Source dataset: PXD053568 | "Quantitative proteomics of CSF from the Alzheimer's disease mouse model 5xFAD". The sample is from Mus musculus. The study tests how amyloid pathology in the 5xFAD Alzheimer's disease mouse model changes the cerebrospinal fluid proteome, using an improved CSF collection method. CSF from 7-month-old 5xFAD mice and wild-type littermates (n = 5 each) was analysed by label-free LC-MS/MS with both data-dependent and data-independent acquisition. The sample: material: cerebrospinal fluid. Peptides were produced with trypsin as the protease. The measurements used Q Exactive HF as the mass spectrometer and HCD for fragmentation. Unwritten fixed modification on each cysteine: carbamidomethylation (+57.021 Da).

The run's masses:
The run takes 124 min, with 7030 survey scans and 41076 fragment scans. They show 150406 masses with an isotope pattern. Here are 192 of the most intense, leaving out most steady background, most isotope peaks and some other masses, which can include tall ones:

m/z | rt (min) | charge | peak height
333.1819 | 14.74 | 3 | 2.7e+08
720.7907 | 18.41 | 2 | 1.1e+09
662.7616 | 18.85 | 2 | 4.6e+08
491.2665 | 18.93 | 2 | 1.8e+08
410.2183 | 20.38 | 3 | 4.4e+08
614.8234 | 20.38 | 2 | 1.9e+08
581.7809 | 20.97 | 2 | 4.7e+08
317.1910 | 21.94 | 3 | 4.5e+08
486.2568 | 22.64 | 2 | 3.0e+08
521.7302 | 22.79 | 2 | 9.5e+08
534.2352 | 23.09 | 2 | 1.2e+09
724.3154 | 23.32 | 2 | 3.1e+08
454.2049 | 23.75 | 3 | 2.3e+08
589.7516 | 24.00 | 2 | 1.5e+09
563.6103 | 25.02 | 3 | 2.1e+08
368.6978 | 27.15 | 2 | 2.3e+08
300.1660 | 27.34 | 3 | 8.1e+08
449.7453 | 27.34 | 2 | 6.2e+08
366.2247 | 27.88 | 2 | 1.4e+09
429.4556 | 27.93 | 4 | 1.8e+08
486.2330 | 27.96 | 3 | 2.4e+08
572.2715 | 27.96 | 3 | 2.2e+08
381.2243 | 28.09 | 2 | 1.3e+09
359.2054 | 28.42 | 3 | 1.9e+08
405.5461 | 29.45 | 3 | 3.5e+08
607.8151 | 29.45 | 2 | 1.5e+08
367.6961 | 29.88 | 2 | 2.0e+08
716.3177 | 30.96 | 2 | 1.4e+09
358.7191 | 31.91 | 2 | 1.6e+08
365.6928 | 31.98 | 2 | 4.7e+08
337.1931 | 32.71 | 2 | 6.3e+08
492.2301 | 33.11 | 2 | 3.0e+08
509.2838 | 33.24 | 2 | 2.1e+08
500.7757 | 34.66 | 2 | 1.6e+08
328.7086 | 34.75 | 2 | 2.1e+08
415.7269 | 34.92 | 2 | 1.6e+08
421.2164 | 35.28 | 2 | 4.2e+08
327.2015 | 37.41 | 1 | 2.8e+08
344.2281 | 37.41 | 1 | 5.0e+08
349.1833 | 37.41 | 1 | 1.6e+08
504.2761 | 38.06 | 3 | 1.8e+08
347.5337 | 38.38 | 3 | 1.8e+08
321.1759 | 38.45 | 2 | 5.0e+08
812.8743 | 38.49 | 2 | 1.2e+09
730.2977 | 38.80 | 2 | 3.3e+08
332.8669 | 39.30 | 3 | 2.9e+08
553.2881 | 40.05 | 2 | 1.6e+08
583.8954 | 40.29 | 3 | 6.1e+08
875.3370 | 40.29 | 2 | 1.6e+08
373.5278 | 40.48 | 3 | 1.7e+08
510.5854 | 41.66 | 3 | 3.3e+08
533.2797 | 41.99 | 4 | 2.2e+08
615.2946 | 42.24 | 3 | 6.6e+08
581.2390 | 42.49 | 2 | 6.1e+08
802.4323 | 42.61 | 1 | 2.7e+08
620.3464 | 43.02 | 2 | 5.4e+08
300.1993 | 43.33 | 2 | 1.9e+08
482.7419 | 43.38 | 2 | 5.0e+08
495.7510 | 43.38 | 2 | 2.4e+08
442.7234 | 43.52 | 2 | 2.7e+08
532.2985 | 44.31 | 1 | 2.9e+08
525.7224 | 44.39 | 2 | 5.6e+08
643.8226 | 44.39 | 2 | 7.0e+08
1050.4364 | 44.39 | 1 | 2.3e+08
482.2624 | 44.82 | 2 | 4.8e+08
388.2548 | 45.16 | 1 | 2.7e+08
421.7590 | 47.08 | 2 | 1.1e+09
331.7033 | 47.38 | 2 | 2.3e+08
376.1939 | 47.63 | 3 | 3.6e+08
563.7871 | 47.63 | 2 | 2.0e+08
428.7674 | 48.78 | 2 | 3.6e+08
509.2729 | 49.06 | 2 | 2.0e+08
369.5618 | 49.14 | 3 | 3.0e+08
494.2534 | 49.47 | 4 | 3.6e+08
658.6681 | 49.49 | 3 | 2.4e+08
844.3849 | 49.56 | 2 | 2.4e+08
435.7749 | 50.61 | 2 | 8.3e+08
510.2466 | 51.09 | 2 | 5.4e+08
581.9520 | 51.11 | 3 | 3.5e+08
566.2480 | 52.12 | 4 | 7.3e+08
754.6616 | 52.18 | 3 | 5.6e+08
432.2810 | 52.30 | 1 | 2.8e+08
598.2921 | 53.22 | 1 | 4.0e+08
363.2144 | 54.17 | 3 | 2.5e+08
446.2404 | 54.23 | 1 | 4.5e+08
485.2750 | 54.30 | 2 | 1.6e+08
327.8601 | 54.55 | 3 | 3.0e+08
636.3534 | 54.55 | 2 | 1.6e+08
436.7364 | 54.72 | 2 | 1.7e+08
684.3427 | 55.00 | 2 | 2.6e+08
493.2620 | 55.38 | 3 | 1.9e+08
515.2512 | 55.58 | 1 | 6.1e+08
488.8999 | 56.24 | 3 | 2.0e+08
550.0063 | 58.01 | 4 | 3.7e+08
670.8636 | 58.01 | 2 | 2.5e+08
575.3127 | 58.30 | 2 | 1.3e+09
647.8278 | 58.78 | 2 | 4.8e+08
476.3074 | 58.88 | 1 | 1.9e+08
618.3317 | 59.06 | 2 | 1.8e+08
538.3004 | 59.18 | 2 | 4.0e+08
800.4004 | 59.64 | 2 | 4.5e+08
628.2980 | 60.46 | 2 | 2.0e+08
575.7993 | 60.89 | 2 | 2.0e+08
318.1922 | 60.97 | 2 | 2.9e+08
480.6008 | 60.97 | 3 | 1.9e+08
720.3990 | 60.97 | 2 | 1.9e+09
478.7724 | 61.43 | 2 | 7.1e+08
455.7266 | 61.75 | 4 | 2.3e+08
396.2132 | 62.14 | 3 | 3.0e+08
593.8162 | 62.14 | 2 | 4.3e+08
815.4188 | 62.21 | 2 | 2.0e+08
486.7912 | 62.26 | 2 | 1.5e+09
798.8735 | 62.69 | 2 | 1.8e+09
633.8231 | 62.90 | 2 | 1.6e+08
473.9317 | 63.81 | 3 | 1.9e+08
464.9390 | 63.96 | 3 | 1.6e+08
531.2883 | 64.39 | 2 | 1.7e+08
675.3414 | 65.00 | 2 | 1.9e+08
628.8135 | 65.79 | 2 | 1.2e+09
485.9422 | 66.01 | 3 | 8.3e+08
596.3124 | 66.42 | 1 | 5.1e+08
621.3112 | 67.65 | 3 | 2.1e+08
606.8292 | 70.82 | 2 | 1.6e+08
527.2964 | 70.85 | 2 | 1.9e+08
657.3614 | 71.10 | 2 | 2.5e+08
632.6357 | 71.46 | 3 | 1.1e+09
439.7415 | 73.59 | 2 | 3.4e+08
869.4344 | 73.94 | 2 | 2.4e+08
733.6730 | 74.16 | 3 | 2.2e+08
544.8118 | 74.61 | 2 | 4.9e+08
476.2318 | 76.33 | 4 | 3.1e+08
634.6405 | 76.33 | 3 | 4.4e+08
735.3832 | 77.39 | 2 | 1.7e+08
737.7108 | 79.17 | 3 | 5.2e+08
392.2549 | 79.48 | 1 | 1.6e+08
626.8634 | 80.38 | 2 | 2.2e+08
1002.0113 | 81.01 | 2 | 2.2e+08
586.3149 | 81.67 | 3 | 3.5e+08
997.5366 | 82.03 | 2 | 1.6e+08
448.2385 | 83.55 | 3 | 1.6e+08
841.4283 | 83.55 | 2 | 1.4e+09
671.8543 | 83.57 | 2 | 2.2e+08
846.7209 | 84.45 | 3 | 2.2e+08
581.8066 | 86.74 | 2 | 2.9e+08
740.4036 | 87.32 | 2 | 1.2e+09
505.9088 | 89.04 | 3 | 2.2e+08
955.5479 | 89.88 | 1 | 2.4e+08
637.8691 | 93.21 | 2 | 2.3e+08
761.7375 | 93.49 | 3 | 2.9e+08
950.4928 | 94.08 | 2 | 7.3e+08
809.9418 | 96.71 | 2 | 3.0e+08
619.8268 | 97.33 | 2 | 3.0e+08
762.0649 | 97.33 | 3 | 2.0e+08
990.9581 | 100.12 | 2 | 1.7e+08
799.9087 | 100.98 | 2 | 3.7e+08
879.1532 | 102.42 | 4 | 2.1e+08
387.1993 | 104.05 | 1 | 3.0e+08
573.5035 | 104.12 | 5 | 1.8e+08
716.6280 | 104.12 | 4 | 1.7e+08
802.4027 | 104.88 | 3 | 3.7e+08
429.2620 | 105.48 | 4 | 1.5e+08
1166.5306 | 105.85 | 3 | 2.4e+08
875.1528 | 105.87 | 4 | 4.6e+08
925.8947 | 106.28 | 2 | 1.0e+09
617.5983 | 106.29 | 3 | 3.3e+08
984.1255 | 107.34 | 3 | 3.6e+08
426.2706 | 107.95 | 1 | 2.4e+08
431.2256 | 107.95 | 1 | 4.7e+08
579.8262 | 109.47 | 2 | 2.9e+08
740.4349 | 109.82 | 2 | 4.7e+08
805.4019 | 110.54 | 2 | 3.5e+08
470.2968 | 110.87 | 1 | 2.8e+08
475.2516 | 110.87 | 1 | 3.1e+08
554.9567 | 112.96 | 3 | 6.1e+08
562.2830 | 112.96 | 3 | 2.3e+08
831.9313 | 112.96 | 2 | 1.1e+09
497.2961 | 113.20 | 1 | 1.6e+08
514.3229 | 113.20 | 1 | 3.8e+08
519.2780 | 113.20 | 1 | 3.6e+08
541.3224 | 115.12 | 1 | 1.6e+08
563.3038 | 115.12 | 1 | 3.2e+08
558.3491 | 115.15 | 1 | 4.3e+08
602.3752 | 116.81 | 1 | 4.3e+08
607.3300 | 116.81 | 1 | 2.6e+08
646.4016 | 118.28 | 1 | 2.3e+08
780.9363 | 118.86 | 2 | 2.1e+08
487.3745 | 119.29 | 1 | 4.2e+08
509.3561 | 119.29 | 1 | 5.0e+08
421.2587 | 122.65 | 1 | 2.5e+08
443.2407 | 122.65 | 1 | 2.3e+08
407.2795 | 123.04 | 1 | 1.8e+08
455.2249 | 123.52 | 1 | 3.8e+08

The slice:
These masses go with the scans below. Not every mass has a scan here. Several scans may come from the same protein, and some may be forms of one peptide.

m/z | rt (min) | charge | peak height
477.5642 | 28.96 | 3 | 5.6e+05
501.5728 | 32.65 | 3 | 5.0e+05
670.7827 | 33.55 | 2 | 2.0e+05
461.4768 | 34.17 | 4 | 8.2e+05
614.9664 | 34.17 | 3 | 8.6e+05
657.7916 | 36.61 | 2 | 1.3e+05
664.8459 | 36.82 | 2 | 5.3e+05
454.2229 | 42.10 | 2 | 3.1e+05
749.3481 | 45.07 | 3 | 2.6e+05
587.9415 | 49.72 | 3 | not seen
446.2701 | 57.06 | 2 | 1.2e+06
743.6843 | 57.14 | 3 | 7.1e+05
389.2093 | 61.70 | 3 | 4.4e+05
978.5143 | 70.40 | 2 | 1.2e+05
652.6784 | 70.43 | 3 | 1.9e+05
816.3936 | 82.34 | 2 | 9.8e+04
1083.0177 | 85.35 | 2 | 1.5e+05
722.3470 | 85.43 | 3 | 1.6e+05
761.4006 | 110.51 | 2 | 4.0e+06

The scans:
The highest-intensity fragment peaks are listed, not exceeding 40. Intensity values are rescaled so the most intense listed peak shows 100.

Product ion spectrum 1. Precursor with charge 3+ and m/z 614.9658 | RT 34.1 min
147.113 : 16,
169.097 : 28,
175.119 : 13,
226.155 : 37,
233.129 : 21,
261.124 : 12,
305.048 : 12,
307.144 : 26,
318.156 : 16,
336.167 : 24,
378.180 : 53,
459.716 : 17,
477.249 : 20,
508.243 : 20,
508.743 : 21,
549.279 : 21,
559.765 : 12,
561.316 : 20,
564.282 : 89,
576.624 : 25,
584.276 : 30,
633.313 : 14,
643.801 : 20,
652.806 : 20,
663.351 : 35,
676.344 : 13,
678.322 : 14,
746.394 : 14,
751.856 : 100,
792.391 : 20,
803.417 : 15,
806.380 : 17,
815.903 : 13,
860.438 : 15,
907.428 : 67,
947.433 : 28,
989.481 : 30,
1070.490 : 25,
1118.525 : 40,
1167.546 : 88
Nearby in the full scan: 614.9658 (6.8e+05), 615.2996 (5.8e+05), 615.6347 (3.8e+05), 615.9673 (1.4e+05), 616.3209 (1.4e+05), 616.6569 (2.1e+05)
Leading candidate: DPKPTHPYTQESTWR - secure
Protein: Myocilin (Myoc, O70624)
Peak assignments:
| m/z | ion |
|---|---|
| 751.856 | y12 2+ |
| 1167.546 | y9 |
| 907.428 | y7 |
| 584.276 | y9 2+ |
| 576.624 | y14 3+ |
| 1070.490 | y8 |
| 336.167 | int PTH |
| 549.279 | y4 |
| 561.316 | int PKPTH |
| 643.801 | y10-H2O 2+ |
| 652.806 | y10 2+ |
| 806.380 | y6 |
| 318.156 | int PTH-H2O |
| 678.322 | y5 |
| 676.344 | b6 |
| 815.903 | y13 2+ |
| 175.119 | y1 |

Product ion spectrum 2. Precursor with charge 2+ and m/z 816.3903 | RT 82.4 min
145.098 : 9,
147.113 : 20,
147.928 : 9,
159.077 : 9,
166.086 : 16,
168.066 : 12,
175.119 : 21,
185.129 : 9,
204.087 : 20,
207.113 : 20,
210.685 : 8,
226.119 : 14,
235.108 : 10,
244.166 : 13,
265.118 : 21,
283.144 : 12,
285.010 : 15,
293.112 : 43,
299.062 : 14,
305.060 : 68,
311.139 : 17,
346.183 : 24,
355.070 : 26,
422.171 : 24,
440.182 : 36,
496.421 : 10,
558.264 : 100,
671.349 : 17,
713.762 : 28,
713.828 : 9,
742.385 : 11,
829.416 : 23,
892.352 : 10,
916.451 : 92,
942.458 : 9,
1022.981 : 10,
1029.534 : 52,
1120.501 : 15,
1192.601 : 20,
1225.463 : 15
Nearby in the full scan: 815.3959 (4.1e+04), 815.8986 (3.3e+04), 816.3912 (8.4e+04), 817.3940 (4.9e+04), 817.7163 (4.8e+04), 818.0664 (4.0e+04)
Leading candidate: EYFYISSAIPDNGR - secure
Protein: Ephrin-A5 (Efna5, O08543)
Peak assignments:
| m/z | ion |
|---|---|
| 558.264 | y5 |
| 916.451 | y9 |
| 1029.534 | y10 |
| 293.112 | b2 |
| 440.182 | b3 |
| 346.183 | y3 |
| 422.171 | b3-H2O |
| 829.416 | y8 |
| 175.119 | y1 |
| 265.118 | a2 |
| 1192.601 | y11 |
| 311.139 | int YF |
| 671.349 | y6 |
| 283.144 | int YF-CO |
| 742.385 | y7 |
| 185.129 | int AI |
| 159.077 | int SA |

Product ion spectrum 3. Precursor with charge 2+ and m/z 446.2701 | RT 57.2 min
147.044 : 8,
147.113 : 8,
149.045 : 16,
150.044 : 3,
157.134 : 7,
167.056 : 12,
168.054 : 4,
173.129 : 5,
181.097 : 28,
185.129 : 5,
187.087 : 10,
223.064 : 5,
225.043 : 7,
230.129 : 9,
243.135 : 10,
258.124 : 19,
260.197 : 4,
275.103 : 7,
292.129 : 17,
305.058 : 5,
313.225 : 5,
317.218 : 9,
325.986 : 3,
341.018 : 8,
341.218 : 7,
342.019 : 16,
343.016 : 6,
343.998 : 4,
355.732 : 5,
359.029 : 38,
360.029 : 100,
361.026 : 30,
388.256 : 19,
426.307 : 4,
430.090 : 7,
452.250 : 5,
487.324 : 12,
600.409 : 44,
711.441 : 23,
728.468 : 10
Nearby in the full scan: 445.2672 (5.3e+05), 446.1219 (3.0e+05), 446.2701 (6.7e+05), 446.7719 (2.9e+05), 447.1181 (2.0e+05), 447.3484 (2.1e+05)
Leading candidate: YQLVAGIK - secure
Protein: Cystatin E/M (Cst6, Q9D1B1)
Peak assignments:
| m/z | ion |
|---|---|
| 600.409 | y6 |
| 711.441 | y7-NH3 |
| 388.256 | y4 |
| 292.129 | b2 |
| 487.324 | y5 |
| 728.468 | y7 |
| 317.218 | y3 |
| 147.113 | y1 |
| 341.218 | int QLV |
| 275.103 | b2-NH3 |
| 260.197 | y2 |

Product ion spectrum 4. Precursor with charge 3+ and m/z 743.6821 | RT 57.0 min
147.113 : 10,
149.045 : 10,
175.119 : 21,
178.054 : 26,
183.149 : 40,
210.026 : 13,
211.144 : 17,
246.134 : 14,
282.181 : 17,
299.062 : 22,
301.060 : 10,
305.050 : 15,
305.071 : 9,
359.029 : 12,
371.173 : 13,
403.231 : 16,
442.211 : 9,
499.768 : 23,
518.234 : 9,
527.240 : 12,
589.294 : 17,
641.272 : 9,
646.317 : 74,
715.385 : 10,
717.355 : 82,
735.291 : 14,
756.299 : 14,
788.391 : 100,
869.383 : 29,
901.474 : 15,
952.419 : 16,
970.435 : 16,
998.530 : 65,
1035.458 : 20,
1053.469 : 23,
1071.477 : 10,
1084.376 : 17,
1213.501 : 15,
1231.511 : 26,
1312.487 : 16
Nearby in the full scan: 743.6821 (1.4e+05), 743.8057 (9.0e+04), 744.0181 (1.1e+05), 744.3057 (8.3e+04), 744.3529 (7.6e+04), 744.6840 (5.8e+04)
Leading candidate: VSGEHMDLTTCPLAAGGQQEK - secure
Protein: Cystatin E/M (Cst6, Q9D1B1)
Peak assignments:
| m/z | ion |
|---|---|
| 788.391 | y8 |
| 717.355 | y7 |
| 646.317 | y6 |
| 998.530 | y10 |
| 183.149 | int PL-CO |
| 869.383 | b8 |
| 1231.511 | b11 |
| 499.768 | y10 2+ |
| 1053.469 | b10-H2O |
| 589.294 | y5 |
| 211.144 | int PL |
| 282.181 | int PLA |
| 952.419 | b9-H2O |
| 970.435 | b9 |
| 1213.501 | b11-H2O |
| 901.474 | y9 |
| 756.299 | b7 |
| 371.173 | int CPL |
| 527.240 | b10-H2O 2+ |
| 147.113 | y1 |
| 1071.477 | b10 |
| 641.272 | b6 |
| 442.211 | int CPLA |

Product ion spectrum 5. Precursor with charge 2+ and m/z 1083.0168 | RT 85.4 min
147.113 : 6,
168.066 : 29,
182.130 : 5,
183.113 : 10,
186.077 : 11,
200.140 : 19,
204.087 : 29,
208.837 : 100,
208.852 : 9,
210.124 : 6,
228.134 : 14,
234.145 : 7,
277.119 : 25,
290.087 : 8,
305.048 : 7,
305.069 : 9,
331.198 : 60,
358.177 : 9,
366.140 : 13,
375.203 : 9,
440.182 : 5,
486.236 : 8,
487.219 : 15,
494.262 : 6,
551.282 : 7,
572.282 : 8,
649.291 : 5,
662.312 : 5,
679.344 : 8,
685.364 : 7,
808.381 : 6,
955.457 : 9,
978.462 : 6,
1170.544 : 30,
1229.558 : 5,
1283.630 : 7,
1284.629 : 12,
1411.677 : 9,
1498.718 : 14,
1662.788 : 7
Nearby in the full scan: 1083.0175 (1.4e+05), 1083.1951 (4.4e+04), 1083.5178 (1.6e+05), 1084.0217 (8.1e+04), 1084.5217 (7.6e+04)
Leading candidate: QVFEYSQISQFEQGYPSK - secure
Protein: Myocilin (Myoc, O70624)
Peak assignments:
| m/z | ion |
|---|---|
| 331.198 | y3 |
| 1170.544 | y10 |
| 277.119 | int FE |
| 200.140 | a2 |
| 487.219 | b4-NH3 |
| 1498.718 | y13 |
| 228.134 | b2 |
| 358.177 | b3-NH3 |
| 955.457 | y8 |
| 375.203 | b3 |
| 1411.677 | y12 |
| 486.236 | b4-H2O |
| 679.344 | y6 |
| 551.282 | y5 |
| 234.145 | y2 |
| 1283.630 | y11 |
| 494.262 | y4 |
| 210.124 | b2-H2O |
| 147.113 | y1 |
| 808.381 | y7 |
| 978.462 | b8-NH3 |
| 440.182 | int FEY |
| 662.312 | y6-NH3 |

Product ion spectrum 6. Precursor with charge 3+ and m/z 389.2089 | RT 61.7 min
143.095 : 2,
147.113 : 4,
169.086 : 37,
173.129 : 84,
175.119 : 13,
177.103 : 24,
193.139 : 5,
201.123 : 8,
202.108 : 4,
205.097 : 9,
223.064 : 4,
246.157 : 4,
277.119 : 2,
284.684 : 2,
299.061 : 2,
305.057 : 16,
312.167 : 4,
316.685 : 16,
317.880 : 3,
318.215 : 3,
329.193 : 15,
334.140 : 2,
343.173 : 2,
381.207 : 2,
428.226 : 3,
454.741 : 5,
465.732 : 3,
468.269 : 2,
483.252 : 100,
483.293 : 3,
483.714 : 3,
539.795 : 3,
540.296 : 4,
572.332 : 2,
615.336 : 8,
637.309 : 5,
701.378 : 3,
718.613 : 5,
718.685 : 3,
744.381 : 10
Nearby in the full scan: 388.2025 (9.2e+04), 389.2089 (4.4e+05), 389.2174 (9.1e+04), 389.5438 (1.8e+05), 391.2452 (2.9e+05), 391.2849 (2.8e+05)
Leading candidate: SLGFEFRPGR - secure
Protein: Ephrin-A5 (Efna5, O08543)
Peak assignments:
| m/z | ion |
|---|---|
| 483.252 | y8 2+ |
| 173.129 | a2 |
| 177.103 | int GF-CO |
| 316.685 | y5 2+ |
| 329.193 | y3 |
| 175.119 | y1 |
| 744.381 | y6-NH3 |
| 205.097 | int GF |
| 201.123 | b2 |
| 615.336 | y5-NH3 |
| 454.741 | y7 2+ |
| 540.296 | y9 2+ M+1 |
| 312.167 | y3-NH3 |
| 539.795 | y9 2+ |
| 468.269 | y4-NH3 |
| 334.140 | int GFE |
| 277.119 | int FE |
| 381.207 | y6 2+ |

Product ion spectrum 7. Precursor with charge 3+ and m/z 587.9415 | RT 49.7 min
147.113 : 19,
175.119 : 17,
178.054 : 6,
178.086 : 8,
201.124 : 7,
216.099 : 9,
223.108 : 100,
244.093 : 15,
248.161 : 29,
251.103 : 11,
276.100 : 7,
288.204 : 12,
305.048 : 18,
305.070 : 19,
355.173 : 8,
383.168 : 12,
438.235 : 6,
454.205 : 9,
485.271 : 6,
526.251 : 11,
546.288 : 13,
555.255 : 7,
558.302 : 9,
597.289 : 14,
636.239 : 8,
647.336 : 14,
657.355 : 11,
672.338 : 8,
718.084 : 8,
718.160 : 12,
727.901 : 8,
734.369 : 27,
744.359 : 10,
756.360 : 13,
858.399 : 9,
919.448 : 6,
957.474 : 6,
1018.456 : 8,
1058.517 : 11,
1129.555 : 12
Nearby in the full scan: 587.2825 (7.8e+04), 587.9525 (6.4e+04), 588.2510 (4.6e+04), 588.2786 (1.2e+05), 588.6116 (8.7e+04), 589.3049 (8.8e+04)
Leading candidate: SYSSAHATVNFAYDTK - secure
Protein: Myocilin (Myoc, O70624)
Peak assignments:
| m/z | ion |
|---|---|
| 223.108 | a2 |
| 248.161 | y2 |
| 147.113 | y1 |
| 597.289 | y5 |
| 756.360 | y14 2+ |
| 1129.555 | y10 |
| 383.168 | int SSAH |
| 251.103 | b2 |
| 1058.517 | y9 |
| 526.251 | y4 |
| 744.359 | y6 |
| 858.399 | y7 |
| 1018.456 | b10 |
| 201.124 | int TV |
| 957.474 | y8 |

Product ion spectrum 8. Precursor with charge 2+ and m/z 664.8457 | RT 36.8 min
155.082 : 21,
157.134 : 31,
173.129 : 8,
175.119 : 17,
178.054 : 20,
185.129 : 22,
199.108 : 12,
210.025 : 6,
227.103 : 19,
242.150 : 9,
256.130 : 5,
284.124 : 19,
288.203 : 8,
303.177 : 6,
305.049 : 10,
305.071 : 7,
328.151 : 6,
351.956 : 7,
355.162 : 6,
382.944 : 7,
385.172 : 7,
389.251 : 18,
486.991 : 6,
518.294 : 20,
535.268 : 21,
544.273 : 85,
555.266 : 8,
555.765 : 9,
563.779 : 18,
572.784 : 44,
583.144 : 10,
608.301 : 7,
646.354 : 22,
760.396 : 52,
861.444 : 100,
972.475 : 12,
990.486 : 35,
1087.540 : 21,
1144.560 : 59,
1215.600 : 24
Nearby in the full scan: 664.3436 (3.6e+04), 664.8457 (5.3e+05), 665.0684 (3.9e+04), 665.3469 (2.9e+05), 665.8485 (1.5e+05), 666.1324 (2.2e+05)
Leading candidate: IAGPETNQETLR - secure
Protein: Neuritin-like protein (Nrn1l, Q8C4W3)
Peak assignments:
| m/z | ion |
|---|---|
| 861.444 | y7 |
| 544.273 | y9 2+ |
| 1144.560 | y10 |
| 760.396 | y6 |
| 572.784 | y10 2+ |
| 990.486 | y8 |
| 157.134 | a2 |
| 1215.600 | y11 |
| 646.354 | y5 |
| 185.129 | b2 |
| 155.082 | int GP |
| 535.268 | y9-H2O 2+ |
| 1087.540 | y9 |
| 518.294 | y4 |
| 227.103 | int PE |
| 284.124 | int GPE |
| 389.251 | y3 |
| 563.779 | y10-H2O 2+ |
| 175.119 | y1 |
| 972.475 | y8-H2O |
| 199.108 | int PE-CO |
| 242.150 | b3 |
| 288.203 | y2 |
| 385.172 | int GPET |
| 608.301 | y11 2+ |
| 355.162 | int AGPE |
| 328.151 | int PET |

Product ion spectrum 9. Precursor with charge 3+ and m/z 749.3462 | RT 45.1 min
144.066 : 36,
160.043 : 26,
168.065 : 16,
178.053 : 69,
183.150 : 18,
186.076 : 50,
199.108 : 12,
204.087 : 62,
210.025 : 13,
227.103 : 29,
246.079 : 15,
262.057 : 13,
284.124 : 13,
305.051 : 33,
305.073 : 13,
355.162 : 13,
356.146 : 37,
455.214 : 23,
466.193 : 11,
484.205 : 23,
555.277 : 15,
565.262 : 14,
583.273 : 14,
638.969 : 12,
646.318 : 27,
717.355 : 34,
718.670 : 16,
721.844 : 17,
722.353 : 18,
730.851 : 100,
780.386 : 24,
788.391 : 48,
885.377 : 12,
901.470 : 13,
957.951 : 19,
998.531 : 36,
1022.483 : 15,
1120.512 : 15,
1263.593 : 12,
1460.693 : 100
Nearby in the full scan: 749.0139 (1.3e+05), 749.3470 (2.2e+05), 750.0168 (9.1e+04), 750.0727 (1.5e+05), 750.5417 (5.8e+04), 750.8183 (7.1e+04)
Leading candidate: VSGEHM[+15.9949]DLTTCPLAAGGQQEK as its M+1 isotope - probable
Protein: Cystatin E/M (Cst6, Q9D1B1)
Peak assignments:
| m/z | ion |
|---|---|
| 788.391 | y8 |
| 998.531 | y10 |
| 717.355 | y7 |
| 646.318 | y6 |
| 355.162 | b4-H2O |
| 901.470 | y9 |
| 885.377 | b8 |

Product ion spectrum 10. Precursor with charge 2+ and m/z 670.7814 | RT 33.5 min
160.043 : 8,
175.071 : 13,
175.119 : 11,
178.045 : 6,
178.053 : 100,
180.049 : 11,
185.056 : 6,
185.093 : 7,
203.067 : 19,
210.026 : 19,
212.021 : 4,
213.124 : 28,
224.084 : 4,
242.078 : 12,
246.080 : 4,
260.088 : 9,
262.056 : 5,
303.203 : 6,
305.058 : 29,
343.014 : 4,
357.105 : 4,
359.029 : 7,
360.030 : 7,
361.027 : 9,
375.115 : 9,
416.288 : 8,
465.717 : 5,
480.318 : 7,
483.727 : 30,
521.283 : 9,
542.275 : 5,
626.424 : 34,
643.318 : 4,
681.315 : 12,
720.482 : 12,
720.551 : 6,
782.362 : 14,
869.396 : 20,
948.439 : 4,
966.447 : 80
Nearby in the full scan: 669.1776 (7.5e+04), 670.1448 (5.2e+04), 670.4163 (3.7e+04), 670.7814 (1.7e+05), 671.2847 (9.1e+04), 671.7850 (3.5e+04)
Leading candidate: DSGDPSTCAFQR - secure
Protein: Secreted phosphoprotein 24 (Spp2, Q8K1I3)
Peak assignments:
| m/z | ion |
|---|---|
| 966.447 | y8 |
| 483.727 | y8 2+ |
| 869.396 | y7 |
| 203.067 | b2 |
| 782.362 | y6 |
| 175.071 | a2 |
| 242.078 | b3-H2O |
| 681.315 | y5 |
| 175.119 | y1 |
| 260.088 | b3 |
| 521.283 | y4 |
| 375.115 | b4 |
| 185.093 | int PS |
| 185.056 | b2-H2O |
| 357.105 | b4-H2O |
| 948.439 | y8-H2O |

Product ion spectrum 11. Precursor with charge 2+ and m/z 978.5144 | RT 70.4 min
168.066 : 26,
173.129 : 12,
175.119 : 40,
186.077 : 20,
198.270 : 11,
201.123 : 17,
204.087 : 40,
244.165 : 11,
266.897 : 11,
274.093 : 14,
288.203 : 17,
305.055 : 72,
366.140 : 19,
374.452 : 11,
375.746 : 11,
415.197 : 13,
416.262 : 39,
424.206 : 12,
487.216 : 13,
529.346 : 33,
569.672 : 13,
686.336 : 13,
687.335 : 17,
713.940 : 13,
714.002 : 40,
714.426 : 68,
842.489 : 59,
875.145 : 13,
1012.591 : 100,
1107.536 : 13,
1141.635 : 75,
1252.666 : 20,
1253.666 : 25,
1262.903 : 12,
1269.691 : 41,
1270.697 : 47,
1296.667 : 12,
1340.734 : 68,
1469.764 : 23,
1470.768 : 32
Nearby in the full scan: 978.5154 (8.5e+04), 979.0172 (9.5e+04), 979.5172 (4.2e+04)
Leading candidate: VTGTQEAQEGLQGQLGALR - secure
Protein: Myocilin (Myoc, O70624)
Peak assignments:
| m/z | ion |
|---|---|
| 1012.591 | y10 |
| 1141.635 | y11 |
| 1340.734 | y13 |
| 714.426 | y7 |
| 842.489 | y8 |
| 1270.697 | y12 M+1 |
| 1269.691 | y12 |
| 175.119 | y1 |
| 416.262 | y4 |
| 529.346 | y5 |
| 1470.768 | y14 M+1 |
| 1253.666 | y12-NH3 M+1 |
| 1469.764 | y14 |
| 1252.666 | y12-NH3 |
| 201.123 | b2 |
| 687.335 | b7 |
| 288.203 | y2 |
| 173.129 | a2 |

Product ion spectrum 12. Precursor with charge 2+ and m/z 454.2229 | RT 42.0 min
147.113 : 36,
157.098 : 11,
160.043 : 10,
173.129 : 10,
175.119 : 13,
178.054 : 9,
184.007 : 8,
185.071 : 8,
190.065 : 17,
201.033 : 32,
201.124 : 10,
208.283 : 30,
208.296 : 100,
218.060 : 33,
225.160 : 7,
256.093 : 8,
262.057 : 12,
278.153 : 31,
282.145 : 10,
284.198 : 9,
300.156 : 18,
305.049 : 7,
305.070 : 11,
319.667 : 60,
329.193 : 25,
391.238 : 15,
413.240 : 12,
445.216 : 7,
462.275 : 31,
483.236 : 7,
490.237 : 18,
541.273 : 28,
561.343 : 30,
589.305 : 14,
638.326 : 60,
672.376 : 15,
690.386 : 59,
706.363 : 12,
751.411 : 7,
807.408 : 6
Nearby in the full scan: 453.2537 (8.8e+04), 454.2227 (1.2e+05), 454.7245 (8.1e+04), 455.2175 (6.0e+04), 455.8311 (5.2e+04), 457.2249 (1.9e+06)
Leading candidate: GCEVALMK - secure
Protein: Neurexin I (Nrxn1, H3BK41)
Peak assignments:
| m/z | ion |
|---|---|
| 690.386 | y6 |
| 147.113 | y1 |
| 218.060 | b2 |
| 278.153 | y2 |
| 462.275 | y4 |
| 561.343 | y5 |
| 300.156 | int EVA |
| 190.065 | a2 |
| 391.238 | y3 |
| 672.376 | y6-H2O |
| 413.240 | int EVAL |
| 282.145 | int EVA-H2O |
| 284.198 | int VAL |
| 445.216 | parent-H2O 2+ |

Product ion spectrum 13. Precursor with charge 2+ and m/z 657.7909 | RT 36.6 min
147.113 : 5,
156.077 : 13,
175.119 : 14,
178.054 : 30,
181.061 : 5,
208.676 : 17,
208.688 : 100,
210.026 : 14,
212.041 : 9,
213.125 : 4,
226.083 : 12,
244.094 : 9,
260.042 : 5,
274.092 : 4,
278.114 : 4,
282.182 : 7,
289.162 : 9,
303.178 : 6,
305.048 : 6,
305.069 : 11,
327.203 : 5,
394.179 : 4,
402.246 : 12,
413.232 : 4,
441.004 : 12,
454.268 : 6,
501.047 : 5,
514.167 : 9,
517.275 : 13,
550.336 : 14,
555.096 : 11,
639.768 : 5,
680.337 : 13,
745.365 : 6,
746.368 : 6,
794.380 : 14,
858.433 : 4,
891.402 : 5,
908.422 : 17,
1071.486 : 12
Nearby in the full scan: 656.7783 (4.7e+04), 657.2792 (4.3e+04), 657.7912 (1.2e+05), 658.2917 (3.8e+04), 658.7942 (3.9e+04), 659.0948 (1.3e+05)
Leading candidate: ENYNNYDLNR - secure
Protein: Carboxypeptidase M (Cpm, Q80V42)
Peak assignments:
| m/z | ion |
|---|---|
| 908.422 | y7 |
| 175.119 | y1 |
| 794.380 | y6 |
| 680.337 | y5 |
| 517.275 | y4 |
| 402.246 | y3 |
| 1071.486 | y8 |
| 226.083 | b2-H2O |
| 289.162 | y2 |
| 244.094 | b2 |
| 891.402 | y7-NH3 |

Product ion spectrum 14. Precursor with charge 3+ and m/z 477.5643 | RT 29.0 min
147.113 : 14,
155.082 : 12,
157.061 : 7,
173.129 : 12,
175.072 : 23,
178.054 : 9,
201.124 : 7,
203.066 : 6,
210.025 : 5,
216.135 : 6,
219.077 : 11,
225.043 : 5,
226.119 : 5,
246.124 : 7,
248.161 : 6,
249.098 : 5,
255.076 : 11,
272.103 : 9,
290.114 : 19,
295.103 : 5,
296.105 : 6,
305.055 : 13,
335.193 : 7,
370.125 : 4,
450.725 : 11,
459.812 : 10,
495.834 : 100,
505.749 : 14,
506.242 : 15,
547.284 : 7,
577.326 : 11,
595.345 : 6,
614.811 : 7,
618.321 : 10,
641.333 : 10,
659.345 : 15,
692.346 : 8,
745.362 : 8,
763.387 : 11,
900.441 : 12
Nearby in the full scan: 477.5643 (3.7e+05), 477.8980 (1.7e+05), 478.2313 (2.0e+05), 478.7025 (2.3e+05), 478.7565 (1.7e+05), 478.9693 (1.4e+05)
Leading candidate: DSSIQHADLESTK - secure
Protein: Myocilin (Myoc, O70624)
Peak assignments:
| m/z | ion |
|---|---|
| 175.072 | a2 |
| 506.242 | y9-NH3 2+ |
| 147.113 | y1 |
| 505.749 | y9-H2O 2+ |
| 900.441 | y8 |
| 450.725 | y8 2+ |
| 763.387 | y7 |
| 692.346 | y6 |
| 335.193 | y3 |
| 614.811 | y11 2+ |
| 203.066 | b2 |
| 248.161 | y2 |

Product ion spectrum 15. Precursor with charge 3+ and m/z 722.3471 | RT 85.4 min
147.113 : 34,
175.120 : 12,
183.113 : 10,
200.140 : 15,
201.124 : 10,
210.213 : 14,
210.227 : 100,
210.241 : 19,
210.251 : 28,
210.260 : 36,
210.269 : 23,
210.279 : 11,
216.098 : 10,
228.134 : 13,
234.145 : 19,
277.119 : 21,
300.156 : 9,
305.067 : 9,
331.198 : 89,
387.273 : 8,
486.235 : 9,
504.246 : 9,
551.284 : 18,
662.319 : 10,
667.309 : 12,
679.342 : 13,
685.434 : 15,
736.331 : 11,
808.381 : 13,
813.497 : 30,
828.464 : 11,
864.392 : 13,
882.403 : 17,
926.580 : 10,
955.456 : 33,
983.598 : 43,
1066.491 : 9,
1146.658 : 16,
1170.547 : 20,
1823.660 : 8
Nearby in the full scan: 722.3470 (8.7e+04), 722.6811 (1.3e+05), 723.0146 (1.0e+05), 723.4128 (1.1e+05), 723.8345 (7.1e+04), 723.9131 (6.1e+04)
The same neutral mass as scan 5, at another charge and at about the same time. Recurring here: that scan's y1, y2, y3, y5, y6, y7, y8 and y10.
Leading candidate: QVFEYSQISQFEQGYPSK - secure
Protein: Myocilin (Myoc, O70624)
Peak assignments:
| m/z | ion |
|---|---|
| 331.198 | y3 |
| 147.113 | y1 |
| 955.456 | y8 |
| 277.119 | int FE |
| 1170.547 | y10 |
| 234.145 | y2 |
| 551.284 | y5 |
| 882.403 | b7 |
| 200.140 | a2 |
| 679.342 | y6 |
| 808.381 | y7 |
| 864.392 | b7-H2O |
| 228.134 | b2 |
| 667.309 | b5 |
| 736.331 | b6-H2O |
| 183.113 | int IS-H2O |
| 662.319 | y6-NH3 |
| 201.124 | int IS |
| 216.098 | int SQ |
| 486.235 | b4-H2O |
| 1066.491 | y9-NH3 |
| 504.246 | b4 |

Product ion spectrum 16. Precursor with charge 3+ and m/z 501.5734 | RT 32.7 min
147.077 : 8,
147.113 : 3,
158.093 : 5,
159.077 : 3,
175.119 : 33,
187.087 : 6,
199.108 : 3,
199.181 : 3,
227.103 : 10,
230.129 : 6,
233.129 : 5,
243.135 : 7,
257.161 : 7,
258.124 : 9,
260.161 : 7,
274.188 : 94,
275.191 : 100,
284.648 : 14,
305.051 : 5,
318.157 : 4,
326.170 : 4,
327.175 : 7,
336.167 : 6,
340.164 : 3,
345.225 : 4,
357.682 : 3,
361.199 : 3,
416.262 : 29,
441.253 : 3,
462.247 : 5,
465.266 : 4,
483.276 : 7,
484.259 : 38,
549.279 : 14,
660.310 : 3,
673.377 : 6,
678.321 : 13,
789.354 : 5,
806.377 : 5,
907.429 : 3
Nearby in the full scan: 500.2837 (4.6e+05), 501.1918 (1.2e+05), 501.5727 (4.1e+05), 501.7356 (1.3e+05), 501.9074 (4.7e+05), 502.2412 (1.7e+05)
Compared with scan 1, this peptide measures about 340.18 Da lighter. Recurring here: that scan's y1, y4, y5, y6 and y7. Moved by the same mass: that scan's b6 to 336.167 (b3 here).
Leading candidate: PTHPYTQESTWR - secure
Protein: Myocilin (Myoc, O70624)
Peak assignments:
| m/z | ion |
|---|---|
| 175.119 | y1 |
| 549.279 | y4 |
| 678.321 | y5 |
| 336.167 | b3 |
| 789.354 | y6-NH3 |
| 158.093 | y1-NH3 |
| 462.247 | y3 |
| 806.377 | y6 |
| 318.157 | b3-H2O |
| 340.164 | b6-H2O 2+ |
| 199.108 | b2 |
| 361.199 | y2 |
| 907.429 | y7 |
| 660.310 | y5-H2O |

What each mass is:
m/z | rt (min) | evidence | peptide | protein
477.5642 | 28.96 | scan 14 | DSSIQHADLESTK | Myoc
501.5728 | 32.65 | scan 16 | PTHPYTQESTWR | Myoc
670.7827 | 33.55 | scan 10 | DSGDPSTCAFQR | Spp2
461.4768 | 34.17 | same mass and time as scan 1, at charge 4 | DPKPTHPYTQESTWR | Myoc
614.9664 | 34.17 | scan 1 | DPKPTHPYTQESTWR | Myoc
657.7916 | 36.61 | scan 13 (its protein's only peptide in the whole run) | ENYNNYDLNR | Cpm (rests on one peptide)
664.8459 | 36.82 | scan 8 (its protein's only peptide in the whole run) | IAGPETNQETLR | Nrn1l (rests on one peptide)
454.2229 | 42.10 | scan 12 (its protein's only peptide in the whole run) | GCEVALMK | Nrxn1 (rests on one peptide)
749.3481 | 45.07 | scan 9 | VSGEHM[+15.9949]DLTTCPLAAGGQQEK as its M+1 isotope | Cst6
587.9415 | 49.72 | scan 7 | SYSSAHATVNFAYDTK | Myoc
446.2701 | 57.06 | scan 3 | YQLVAGIK | Cst6
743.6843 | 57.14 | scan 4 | VSGEHMDLTTCPLAAGGQQEK | Cst6
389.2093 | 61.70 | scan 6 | SLGFEFRPGR | Efna5
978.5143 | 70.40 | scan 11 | VTGTQEAQEGLQGQLGALR | Myoc
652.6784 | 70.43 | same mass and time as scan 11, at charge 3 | VTGTQEAQEGLQGQLGALR | Myoc
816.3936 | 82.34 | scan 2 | EYFYISSAIPDNGR | Efna5
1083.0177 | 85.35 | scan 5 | QVFEYSQISQFEQGYPSK | Myoc
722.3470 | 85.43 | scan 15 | QVFEYSQISQFEQGYPSK | Myoc
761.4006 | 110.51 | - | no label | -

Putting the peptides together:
- Scans 1, 5, 7, 11, 14, 15 and 16: 6 peptides of Myocilin (Myoc, O70624). These scans cover residues 63-75, 93-111, 259-273, 283-300 and 427-442 of its 490 residues.
- Scans 2 and 6: 2 peptides of Ephrin-A5 (Efna5, O08543). These scans cover residues 125-148 of its 228 residues.
- Scans 3, 4 and 9: 2 peptides of Cystatin E/M (Cst6, Q9D1B1). These scans cover residues 79-86 and 103-123 of its 149 residues.